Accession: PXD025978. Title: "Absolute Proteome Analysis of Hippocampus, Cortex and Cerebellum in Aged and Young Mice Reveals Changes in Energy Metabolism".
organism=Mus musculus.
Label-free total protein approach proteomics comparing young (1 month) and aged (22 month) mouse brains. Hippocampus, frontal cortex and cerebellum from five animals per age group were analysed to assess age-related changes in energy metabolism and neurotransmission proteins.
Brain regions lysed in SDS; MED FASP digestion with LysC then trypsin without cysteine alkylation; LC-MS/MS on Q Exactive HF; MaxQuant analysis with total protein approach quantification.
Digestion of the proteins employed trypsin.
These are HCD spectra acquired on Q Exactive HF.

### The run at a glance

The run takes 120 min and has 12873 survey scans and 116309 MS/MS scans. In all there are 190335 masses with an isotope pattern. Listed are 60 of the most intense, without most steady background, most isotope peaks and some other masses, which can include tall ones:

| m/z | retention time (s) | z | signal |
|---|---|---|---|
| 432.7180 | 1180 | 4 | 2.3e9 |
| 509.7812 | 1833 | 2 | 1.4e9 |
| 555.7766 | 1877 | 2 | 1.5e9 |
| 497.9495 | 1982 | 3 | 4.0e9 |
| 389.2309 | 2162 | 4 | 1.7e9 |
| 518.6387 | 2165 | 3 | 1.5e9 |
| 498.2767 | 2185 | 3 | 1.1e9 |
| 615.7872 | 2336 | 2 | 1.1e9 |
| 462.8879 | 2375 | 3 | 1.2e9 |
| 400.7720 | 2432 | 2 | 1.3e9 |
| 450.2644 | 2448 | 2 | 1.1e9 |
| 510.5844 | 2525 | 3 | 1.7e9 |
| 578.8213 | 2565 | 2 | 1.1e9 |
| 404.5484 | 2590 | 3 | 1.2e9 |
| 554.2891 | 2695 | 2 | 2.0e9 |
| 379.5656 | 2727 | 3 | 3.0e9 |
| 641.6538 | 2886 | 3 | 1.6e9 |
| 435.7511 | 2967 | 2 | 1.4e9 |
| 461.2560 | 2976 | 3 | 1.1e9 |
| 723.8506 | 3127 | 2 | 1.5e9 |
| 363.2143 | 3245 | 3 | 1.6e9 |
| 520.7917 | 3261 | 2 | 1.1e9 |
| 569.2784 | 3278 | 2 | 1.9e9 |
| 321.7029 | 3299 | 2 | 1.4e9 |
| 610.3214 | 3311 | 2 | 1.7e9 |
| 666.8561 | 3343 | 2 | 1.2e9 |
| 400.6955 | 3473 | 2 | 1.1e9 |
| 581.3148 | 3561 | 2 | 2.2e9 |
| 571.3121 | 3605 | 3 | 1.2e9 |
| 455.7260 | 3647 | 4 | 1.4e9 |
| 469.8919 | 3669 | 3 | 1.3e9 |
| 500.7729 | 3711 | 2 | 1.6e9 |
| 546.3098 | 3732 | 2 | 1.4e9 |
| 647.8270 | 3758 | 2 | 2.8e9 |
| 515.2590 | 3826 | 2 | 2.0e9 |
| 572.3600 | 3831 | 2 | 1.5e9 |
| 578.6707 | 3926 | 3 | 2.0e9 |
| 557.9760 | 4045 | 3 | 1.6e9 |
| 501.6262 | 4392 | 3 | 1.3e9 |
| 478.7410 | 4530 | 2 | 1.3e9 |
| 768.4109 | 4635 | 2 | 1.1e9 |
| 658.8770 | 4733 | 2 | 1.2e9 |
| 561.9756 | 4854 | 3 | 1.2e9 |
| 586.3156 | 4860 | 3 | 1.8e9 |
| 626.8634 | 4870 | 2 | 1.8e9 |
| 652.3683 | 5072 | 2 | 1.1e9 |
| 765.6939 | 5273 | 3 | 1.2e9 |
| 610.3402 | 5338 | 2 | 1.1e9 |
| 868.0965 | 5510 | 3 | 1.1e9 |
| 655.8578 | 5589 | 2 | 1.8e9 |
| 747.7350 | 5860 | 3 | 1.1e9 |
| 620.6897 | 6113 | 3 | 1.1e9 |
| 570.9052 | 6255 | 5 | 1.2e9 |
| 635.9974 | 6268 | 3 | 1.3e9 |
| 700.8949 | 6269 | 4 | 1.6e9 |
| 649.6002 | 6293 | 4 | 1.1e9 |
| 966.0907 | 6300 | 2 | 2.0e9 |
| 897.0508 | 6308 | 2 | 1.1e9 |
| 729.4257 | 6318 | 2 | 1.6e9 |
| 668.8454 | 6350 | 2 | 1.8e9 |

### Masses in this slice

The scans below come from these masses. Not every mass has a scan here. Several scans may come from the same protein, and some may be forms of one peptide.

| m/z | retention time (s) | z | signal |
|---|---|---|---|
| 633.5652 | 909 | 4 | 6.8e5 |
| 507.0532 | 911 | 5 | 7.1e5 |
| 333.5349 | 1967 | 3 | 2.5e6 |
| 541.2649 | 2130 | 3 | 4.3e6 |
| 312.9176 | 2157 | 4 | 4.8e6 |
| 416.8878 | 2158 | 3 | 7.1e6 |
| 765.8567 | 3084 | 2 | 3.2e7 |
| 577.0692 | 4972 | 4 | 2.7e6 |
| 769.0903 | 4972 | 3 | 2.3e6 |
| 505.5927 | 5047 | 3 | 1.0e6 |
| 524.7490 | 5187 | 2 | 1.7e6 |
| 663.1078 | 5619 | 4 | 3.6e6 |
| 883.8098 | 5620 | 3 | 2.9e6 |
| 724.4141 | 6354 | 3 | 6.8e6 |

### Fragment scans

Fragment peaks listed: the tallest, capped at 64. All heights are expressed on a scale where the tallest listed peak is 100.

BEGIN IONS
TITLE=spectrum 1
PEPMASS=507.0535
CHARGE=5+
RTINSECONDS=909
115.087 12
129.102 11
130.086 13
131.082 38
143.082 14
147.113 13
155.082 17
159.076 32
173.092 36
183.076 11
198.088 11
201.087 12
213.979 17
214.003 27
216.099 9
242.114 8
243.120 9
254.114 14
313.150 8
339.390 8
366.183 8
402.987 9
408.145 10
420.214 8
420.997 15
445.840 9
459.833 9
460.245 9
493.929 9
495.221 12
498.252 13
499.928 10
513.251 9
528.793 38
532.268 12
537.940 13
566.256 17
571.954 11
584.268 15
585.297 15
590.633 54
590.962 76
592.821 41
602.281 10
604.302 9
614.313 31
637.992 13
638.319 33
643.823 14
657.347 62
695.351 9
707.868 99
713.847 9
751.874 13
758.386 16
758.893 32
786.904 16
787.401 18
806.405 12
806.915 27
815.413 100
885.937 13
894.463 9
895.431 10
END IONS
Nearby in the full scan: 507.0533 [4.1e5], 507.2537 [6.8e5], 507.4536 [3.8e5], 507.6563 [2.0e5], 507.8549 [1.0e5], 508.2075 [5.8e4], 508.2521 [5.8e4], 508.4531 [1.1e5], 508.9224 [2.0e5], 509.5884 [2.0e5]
Peaks accounted for: int AA-CO 115.087, y1-H2O 129.102, y1-NH3 130.086, int GT-CO 131.082, int AA 143.082, y1 147.113, int GT 159.076, a2 173.092, b2-H2O 183.076, int GTG-H2O 198.088, b2 201.087, int GTG 216.099, b3-H2O 254.114, y8++ 528.793, b7-H2O 584.268, y9++ 592.821, b7 602.281, y10++ 657.347, y11++ 707.868, y12++ 758.386, y13++ 786.904, y13++ isotope 787.401, y14-H2O++ 806.405, y14++ 815.413, y16-NH3++ 885.937
Suggested sequence: EAAGTTAAAGTGGTTEQPPRHREHK
Reliability: 90%
Also possible: none

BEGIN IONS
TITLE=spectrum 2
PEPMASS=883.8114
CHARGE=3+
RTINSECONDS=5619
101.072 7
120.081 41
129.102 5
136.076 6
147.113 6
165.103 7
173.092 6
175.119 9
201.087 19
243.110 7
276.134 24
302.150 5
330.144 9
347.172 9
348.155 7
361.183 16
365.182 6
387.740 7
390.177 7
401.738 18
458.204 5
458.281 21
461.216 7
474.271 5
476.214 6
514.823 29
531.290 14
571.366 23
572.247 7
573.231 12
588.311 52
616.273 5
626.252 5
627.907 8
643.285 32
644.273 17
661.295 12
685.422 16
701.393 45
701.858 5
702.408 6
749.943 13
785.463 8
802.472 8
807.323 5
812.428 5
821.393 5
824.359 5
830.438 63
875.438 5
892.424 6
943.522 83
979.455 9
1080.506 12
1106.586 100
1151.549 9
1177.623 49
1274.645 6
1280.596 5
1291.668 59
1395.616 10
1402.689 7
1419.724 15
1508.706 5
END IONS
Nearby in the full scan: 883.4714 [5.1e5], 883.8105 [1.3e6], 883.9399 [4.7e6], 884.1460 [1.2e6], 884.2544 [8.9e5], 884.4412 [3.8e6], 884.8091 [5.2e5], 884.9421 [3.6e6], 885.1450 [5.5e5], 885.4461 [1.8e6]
Peaks accounted for: Q immonium 101.072, y1-H2O 129.102, y1 147.113, y3-H2O++ 173.092, b7++ 401.738, b8++ 458.281, b9++ 514.823, b10++ 571.366, b11++ 627.907, b12++ 685.422, b13++ 749.943, b14++ 785.463, b7 802.472, y7 821.393, y8 892.424, y9 979.455, y10 1080.506, y11 1151.549, y12 1280.596, y13 1395.616, y14 1508.706
Suggested sequence: ALVRQPHILLLDEATSALDTESEK
Reliability: 99%
Also possible: none
Probable second peptide in the scan: EAFQNAYLELGGLGER/2 at m/z 883.94, with y1 175.119, b2 201.087, b3 348.155, y3 361.183, y4 474.271, b4 476.214, y5 531.290, y6 588.311, b6 661.295, y7 701.393, b7 824.359, y8 830.438, y9 943.522, y10 1106.586, y11 1177.623, y12 1291.668, y13 1419.724

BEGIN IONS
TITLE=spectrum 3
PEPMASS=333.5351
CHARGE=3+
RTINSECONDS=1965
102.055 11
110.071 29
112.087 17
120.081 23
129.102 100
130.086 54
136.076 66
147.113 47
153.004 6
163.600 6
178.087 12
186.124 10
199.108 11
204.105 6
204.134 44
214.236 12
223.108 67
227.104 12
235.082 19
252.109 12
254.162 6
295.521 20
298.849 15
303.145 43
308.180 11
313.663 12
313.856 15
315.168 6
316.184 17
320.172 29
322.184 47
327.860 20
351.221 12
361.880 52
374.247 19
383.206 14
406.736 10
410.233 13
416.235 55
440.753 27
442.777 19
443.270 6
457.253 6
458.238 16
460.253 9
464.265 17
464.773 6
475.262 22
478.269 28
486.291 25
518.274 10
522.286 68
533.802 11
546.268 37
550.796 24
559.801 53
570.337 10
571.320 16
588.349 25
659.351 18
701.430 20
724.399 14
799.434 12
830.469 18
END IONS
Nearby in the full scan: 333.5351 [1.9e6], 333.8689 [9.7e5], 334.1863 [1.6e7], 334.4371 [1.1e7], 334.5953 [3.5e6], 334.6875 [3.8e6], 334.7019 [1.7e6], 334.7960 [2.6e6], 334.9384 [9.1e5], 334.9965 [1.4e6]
Peaks accounted for: H immonium 110.071, R-NH3 immonium 112.087, F immonium 120.081, y1-H2O 129.102, y1-NH3 130.086, y1 147.113, b2-NH3 235.082, b2 252.109, y7+++ 295.521, b5++ 313.663, p-NH3+++ 327.860, y6++ 374.247, y7++ 442.777
Suggested sequence: NHAFRLLK
Reliability: 98%
Also possible: none
Probable second peptide in the scan: SYRPELIRDGK/4 at m/z 334.19, with y2 204.134, y4 475.262, y5 588.349, y6 701.430, y7 830.469

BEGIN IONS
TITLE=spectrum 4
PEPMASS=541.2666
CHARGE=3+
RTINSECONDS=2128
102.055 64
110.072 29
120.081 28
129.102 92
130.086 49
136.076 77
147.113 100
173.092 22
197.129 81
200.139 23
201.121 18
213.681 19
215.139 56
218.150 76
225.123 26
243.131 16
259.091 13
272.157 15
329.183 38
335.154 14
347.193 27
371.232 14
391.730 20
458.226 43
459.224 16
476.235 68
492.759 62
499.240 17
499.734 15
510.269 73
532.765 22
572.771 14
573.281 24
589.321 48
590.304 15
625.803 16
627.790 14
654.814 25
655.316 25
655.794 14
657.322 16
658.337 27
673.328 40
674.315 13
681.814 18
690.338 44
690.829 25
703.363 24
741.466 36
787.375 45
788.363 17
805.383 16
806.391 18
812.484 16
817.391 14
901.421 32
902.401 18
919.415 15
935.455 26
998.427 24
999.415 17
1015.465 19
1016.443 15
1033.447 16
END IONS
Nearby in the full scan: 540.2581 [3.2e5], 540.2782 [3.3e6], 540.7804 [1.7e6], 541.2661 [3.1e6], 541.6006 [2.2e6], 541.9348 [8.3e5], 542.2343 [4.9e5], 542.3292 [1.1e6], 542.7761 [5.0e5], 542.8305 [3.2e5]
Peaks accounted for: a1 102.055, y1-H2O 129.102, y1-NH3 130.086, Y immonium 136.076, y1 147.113, y2-H2O 200.139, y2-NH3 201.121, a2 215.139, y2 218.150, b2-H2O 225.123, b2 243.131, int EE 259.091, y3-H2O 329.183, y3 347.193, y4-H2O 458.226, y4 476.235, b4-H2O 510.269, y5 589.321, y10++ 625.803, b5-H2O 673.328, b5-NH3 674.315, y11-NH3++ 681.814, y11++ 690.338, y6 703.363, b6-H2O 787.375, b6-NH3 788.363, b6 805.383, y7 817.391, b7-H2O 901.421, b7-NH3 902.401, b7 919.415, b8-H2O 1015.465, b8-NH3 1016.443
Suggested sequence: ELERYNNNLEEAK
Reliability: 99%
Also possible: none

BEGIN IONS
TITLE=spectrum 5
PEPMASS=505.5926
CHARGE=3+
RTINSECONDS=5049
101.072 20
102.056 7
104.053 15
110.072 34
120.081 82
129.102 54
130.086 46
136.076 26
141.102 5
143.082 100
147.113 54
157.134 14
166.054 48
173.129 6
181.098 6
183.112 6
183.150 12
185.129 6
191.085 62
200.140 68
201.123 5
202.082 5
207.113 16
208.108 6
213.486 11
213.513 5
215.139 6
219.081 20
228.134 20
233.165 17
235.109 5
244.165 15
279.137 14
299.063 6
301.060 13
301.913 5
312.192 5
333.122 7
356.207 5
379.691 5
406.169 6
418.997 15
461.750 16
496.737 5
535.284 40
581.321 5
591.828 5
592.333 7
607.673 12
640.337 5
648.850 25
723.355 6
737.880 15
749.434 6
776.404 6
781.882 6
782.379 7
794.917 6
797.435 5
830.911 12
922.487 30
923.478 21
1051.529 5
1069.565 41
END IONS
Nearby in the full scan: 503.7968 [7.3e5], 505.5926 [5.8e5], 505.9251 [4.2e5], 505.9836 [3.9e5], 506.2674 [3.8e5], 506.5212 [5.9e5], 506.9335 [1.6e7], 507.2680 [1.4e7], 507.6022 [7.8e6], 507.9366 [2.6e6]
Peaks accounted for: Q immonium 101.072, M immonium 104.053, F immonium 120.081, y1-H2O 129.102, y1-NH3 130.086, y1 147.113, a2 191.085, b2 219.081, b3 333.122, y8++ 461.750, b9-H2O++ 496.737, y9++ 535.284, y10++ 591.828, y10++ isotope 592.333, y11-NH3++ 640.337, y11++ 648.850, y8 922.487, y9 1069.565
Suggested sequence: SMNIFGGFRQMVK
Reliability: 90%
Also possible: none

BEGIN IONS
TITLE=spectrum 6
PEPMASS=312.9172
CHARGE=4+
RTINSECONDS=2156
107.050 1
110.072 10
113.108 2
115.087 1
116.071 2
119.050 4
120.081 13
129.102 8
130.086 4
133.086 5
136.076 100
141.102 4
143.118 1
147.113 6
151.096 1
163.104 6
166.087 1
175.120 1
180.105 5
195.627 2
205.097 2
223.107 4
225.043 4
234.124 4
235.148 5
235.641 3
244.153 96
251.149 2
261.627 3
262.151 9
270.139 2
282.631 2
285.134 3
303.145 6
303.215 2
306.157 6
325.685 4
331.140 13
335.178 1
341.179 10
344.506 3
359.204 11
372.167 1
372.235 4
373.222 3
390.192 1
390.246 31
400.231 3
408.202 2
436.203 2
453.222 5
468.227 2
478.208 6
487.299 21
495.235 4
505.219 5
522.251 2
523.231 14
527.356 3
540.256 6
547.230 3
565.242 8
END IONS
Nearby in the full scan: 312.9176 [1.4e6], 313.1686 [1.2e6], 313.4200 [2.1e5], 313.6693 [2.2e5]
Peaks accounted for: H immonium 110.072, F immonium 120.081, y1-H2O 129.102, y1-NH3 130.086, Y immonium 136.076, y1 147.113, y4+++ 163.104, y3++ 195.627, y4-H2O++ 235.148, y4-NH3++ 235.641, y4++ 244.153, int IH 251.149, int HF 285.134, y2 303.215, y5++ 325.685, y8+++ 341.179, int HFS 372.167, y3-H2O 372.235, y3-NH3 373.222, y3 390.246, y4 487.299, b4-NH3 495.235
Suggested sequence: NIHFSYPSRK
Reliability: 99%
Also possible: none

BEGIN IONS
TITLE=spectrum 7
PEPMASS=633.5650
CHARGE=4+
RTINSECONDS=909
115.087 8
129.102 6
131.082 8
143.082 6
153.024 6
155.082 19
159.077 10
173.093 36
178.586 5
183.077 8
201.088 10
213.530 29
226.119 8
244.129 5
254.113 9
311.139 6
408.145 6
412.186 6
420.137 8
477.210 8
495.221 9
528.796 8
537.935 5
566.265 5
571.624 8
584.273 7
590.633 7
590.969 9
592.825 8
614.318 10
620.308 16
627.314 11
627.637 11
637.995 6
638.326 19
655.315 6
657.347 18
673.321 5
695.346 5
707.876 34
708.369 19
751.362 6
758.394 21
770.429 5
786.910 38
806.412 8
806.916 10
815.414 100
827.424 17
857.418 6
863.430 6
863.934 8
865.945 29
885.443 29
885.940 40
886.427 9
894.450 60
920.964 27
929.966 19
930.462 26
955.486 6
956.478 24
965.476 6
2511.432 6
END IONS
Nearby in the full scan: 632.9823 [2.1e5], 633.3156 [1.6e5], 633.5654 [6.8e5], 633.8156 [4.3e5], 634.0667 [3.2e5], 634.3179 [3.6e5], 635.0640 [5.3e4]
The same neutral mass as scan 1, at another charge and at about the same time. Recurring here: that scan's b2, y8++, y9++, y10++, y11++, y12++, y13++ and y14++.
Peaks accounted for: int AA-CO 115.087, y1-H2O 129.102, int GT-CO 131.082, int AA 143.082, int GT 159.077, a2 173.093, b2-H2O 183.077, b2 201.088, int QP 226.119, a3 244.129, b3-H2O 254.113, b4-H2O 311.139, b5-H2O 412.186, y8++ 528.796, b7-H2O 584.273, y9++ 592.825, y17+++ 620.308, b8-H2O 655.315, y10++ 657.347, b8 673.321, y11++ 707.876, y12++ 758.394, y13++ 786.910, y14-H2O++ 806.412, y14-NH3++ 806.916, y14++ 815.414, y15-NH3++ 857.418, y15++ 865.945, y16-H2O++ 885.443, y16-NH3++ 885.940, y16++ 894.450, y17-H2O++ 920.964, y17++ 929.966, y17++ isotope 930.462, y18-H2O++ 956.478, y18++ 965.476
Suggested sequence: EAAGTTAAAGTGGTTEQPPRHREHK
Reliability: 99%
Also possible: none

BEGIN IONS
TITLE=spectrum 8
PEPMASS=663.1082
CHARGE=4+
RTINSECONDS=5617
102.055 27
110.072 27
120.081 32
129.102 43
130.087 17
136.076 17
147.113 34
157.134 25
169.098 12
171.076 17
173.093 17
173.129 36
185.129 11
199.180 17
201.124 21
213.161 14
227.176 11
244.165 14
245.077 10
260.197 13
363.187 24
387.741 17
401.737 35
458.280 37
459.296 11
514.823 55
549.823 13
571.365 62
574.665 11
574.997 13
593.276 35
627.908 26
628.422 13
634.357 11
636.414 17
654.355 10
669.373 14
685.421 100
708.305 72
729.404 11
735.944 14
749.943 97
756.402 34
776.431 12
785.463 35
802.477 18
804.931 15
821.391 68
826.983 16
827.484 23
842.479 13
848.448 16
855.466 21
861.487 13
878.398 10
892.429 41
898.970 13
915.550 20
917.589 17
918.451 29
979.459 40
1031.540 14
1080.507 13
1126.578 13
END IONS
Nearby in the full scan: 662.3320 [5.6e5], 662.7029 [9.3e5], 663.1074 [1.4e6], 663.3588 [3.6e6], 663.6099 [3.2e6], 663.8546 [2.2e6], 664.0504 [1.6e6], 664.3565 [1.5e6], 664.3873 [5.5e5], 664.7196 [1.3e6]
The same neutral mass as scan 2, in a different charge state and at about the same time. Shared peaks include scan 2's b12++, b13++, b14++, y1, y7, y8, y9 and y10.
Peaks accounted for: E immonium 102.055, H immonium 110.072, y1-H2O 129.102, y1-NH3 130.087, y1 147.113, a2 157.134, y3-H2O++ 173.093, b2 185.129, int IL-CO 199.180, int LV 213.161, int IL 227.176, int DE 245.077, y3 363.187, b7++ 401.737, b8++ 458.280, b9++ 514.823, b10++ 571.365, y5 593.276, b11++ 627.908, b12++ 685.421, y6 708.305, b13++ 749.943, b14++ 785.463, b7 802.477, y7 821.391, b15-H2O++ 826.983, b15-H2O++ isotope 827.484, y8 892.429, b8 915.550, y9 979.459, y10 1080.507
Suggested sequence: ALVRQPHILLLDEATSALDTESEK
Reliability: 99%
Also possible: none

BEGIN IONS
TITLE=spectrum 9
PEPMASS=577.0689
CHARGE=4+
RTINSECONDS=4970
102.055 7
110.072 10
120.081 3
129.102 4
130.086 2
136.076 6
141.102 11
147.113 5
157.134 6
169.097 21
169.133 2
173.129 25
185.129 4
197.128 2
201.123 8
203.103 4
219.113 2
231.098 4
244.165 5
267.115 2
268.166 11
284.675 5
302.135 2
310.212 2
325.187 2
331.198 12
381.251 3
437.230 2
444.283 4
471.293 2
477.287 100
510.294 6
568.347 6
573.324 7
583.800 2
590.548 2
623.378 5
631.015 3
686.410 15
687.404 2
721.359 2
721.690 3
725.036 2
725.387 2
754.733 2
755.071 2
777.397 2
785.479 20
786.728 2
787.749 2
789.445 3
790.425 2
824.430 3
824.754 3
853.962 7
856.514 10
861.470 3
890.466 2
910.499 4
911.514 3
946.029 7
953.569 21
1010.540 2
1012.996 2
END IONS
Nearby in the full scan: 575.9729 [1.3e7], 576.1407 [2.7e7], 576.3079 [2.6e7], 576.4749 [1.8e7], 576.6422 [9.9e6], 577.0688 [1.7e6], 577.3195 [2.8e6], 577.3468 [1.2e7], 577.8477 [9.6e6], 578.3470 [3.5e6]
Peaks accounted for: E immonium 102.055, F immonium 120.081, y1-H2O 129.102, y1-NH3 130.086, y1 147.113, a2 157.134, b2 185.129, b3-H2O 268.166, y16+++ 631.015, y13++ 789.445, b8-H2O 824.430, y14++ 853.962, y7 861.470, y15++ 910.499, y16++ 946.029, y17++ 1010.540
Suggested sequence: IATEAIENFRTVVSLTREQK
Reliability: 90%
Also possible: none
Probable second peptide in the scan: SIPAVLEIPSK/2 at m/z 577.35, with b2 201.123, y3 331.198, y4 444.283, y5 573.324, y6 686.410, y7 785.479, y8 856.514, y9 953.569

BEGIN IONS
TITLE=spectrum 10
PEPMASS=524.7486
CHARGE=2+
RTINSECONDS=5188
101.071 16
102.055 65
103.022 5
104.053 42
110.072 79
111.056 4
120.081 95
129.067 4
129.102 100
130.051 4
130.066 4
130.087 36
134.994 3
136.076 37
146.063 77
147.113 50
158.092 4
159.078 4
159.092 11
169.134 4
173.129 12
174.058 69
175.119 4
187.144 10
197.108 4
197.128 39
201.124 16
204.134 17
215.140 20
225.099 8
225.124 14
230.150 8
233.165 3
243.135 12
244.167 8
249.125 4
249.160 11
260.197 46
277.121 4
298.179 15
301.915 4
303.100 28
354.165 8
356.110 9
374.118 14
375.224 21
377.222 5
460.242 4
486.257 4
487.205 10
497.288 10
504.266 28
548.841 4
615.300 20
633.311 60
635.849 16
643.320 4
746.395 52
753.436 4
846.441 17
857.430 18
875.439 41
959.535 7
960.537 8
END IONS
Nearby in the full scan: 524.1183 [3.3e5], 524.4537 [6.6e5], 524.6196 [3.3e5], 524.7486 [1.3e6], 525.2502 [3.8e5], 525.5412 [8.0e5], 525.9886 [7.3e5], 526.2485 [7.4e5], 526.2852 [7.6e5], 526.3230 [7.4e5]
Peaks accounted for: E immonium 102.055, M immonium 104.053, y1-H2O 129.102, y1-NH3 130.087, a1 146.063, y1 147.113, b1 174.058, int EL-CO 215.140, int EL-H2O 225.124, int EL 243.135, y2 260.197, b2 303.100, int EED-H2O 356.110, int EED 374.118, y3 375.224, y4-H2O 486.257, int LEED 487.205, y4 504.266, y5-H2O 615.300, y5 633.311, y6 746.395, y7-H2O 857.430, y7 875.439
Suggested sequence: [Acetyl]-MELEEDLK
Reliability: 99%
Also possible: none

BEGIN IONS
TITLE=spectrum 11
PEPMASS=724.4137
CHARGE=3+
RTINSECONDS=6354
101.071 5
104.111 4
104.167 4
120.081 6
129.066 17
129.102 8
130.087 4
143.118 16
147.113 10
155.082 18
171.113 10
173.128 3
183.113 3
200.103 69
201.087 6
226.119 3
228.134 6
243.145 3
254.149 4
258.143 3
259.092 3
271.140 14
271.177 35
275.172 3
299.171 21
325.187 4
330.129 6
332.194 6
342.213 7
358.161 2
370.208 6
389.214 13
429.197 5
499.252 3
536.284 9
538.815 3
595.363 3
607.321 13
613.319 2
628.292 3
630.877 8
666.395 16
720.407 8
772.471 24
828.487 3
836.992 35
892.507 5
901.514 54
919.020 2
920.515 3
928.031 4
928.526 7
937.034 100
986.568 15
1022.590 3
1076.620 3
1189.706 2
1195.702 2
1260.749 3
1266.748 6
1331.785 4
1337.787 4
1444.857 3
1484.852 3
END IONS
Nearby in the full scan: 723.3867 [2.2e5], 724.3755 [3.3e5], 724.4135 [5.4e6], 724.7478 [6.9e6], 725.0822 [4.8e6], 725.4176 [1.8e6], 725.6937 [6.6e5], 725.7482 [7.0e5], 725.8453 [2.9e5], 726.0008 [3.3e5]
Peaks accounted for: a2 101.071, F immonium 120.081, b2 129.066, y1-H2O 129.102, y1-NH3 130.087, int AV-CO 143.118, y1 147.113, int AV 171.113, b3 200.103, int AE 201.087, int GAV 228.134, y2-NH3 258.143, int EE 259.092, a4 271.177, y2 275.172, b4 299.171, int AEE 330.129, y3 332.194, a5 342.213, int EEV 358.161, b5 370.208, y4 389.214, int VAEE 429.197, b6 499.252, y5 536.284, y10++ 538.815, y11++ 595.363, y6 607.321, b7 628.292, y12++ 630.877, y13++ 666.395, y7 720.407, y15++ 772.471, y16-NH3++ 828.487, y16++ 836.992, y17-H2O++ 892.507, y17++ 901.514, y9 920.515, y18-H2O++ 928.031, y18-NH3++ 928.526, y18++ 937.034, y19++ 986.568, y10 1076.620, y11 1189.706, y12 1260.749, y13 1331.785, y14 1444.857
Suggested sequence: AGAVAEEVLAAIRTVIAFGGQK
Reliability: 99%
Also possible: none

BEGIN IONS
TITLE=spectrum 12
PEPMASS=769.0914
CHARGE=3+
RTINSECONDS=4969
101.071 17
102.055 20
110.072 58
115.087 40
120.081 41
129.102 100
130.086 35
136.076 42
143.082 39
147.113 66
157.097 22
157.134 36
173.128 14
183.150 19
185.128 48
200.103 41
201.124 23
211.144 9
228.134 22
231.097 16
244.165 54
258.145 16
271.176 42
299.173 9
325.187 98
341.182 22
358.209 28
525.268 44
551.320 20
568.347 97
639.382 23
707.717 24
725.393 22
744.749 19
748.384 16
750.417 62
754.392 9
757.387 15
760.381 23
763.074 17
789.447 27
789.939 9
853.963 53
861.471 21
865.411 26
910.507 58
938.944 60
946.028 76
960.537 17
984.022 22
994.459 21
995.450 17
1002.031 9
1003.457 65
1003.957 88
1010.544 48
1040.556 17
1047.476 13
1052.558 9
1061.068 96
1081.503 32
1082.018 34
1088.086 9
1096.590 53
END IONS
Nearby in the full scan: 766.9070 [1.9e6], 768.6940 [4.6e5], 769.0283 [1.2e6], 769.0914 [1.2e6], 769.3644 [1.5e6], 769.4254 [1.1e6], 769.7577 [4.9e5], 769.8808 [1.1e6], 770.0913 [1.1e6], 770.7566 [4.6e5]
Same neutral mass as scan 9, in a different charge state and at about the same time. Recurring here: that scan's b2, y1, y7, y13++, y14++, y15++, y16++ and y17++.
Peaks accounted for: Q immonium 101.071, E immonium 102.055, F immonium 120.081, y1-H2O 129.102, y1-NH3 130.086, y1 147.113, a2 157.134, b2 185.128, y2-NH3 258.145, y18+++ 707.717, p-H2O+++ 763.074, y13++ 789.447, y14++ 853.963, y7 861.471, y15++ 910.507, y16++ 946.028, y8 960.537, y17-NH3++ 1002.031, y17++ 1010.544, y18-NH3++ 1052.558, y18++ 1061.068, y19-NH3++ 1088.086, y19++ 1096.590
Suggested sequence: IATEAIENFRTVVSLTREQK
Reliability: 99%
Also possible: none

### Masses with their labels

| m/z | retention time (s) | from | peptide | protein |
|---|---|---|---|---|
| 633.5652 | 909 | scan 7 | EAAGTTAAAGTGGTTEQPPRHREHK | Sart1 |
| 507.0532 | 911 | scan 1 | EAAGTTAAAGTGGTTEQPPRHREHK | Sart1 |
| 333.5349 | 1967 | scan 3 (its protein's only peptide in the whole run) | NHAFRLLK | Gamt (rests on one peptide) |
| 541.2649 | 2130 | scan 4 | ELERYNNNLEEAK | Abcb1a |
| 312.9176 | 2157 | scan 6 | NIHFSYPSRK | Abcb1a |
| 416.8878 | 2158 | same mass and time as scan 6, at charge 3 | NIHFSYPSRK | Abcb1a |
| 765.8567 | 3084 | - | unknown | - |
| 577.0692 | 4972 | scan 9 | IATEAIENFRTVVSLTREQK | Abcb1a |
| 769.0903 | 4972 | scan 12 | IATEAIENFRTVVSLTREQK | Abcb1a |
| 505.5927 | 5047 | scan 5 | SMNIFGGFRQMVK | Slc25a24 |
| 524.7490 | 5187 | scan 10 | [Acetyl]-MELEEDLK | Abcb1a |
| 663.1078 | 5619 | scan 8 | ALVRQPHILLLDEATSALDTESEK | Abcb1a (or a close relative) |
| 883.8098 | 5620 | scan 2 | ALVRQPHILLLDEATSALDTESEK | Abcb1a (or a close relative) |
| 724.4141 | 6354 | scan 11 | AGAVAEEVLAAIRTVIAFGGQK | Abcb1a |

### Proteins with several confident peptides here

- Scans 2, 4, 6, 8, 9, 10, 11 and 12: 6 peptides of ATP-dependent translocase ABCB1 (Abcb1a, P21447). These scans cover residues 1-8, 246-267, 269-281, 392-401, 892-911 and 1185-1208 of its 1276 residues. 1 of the peptides could also come from a close relative.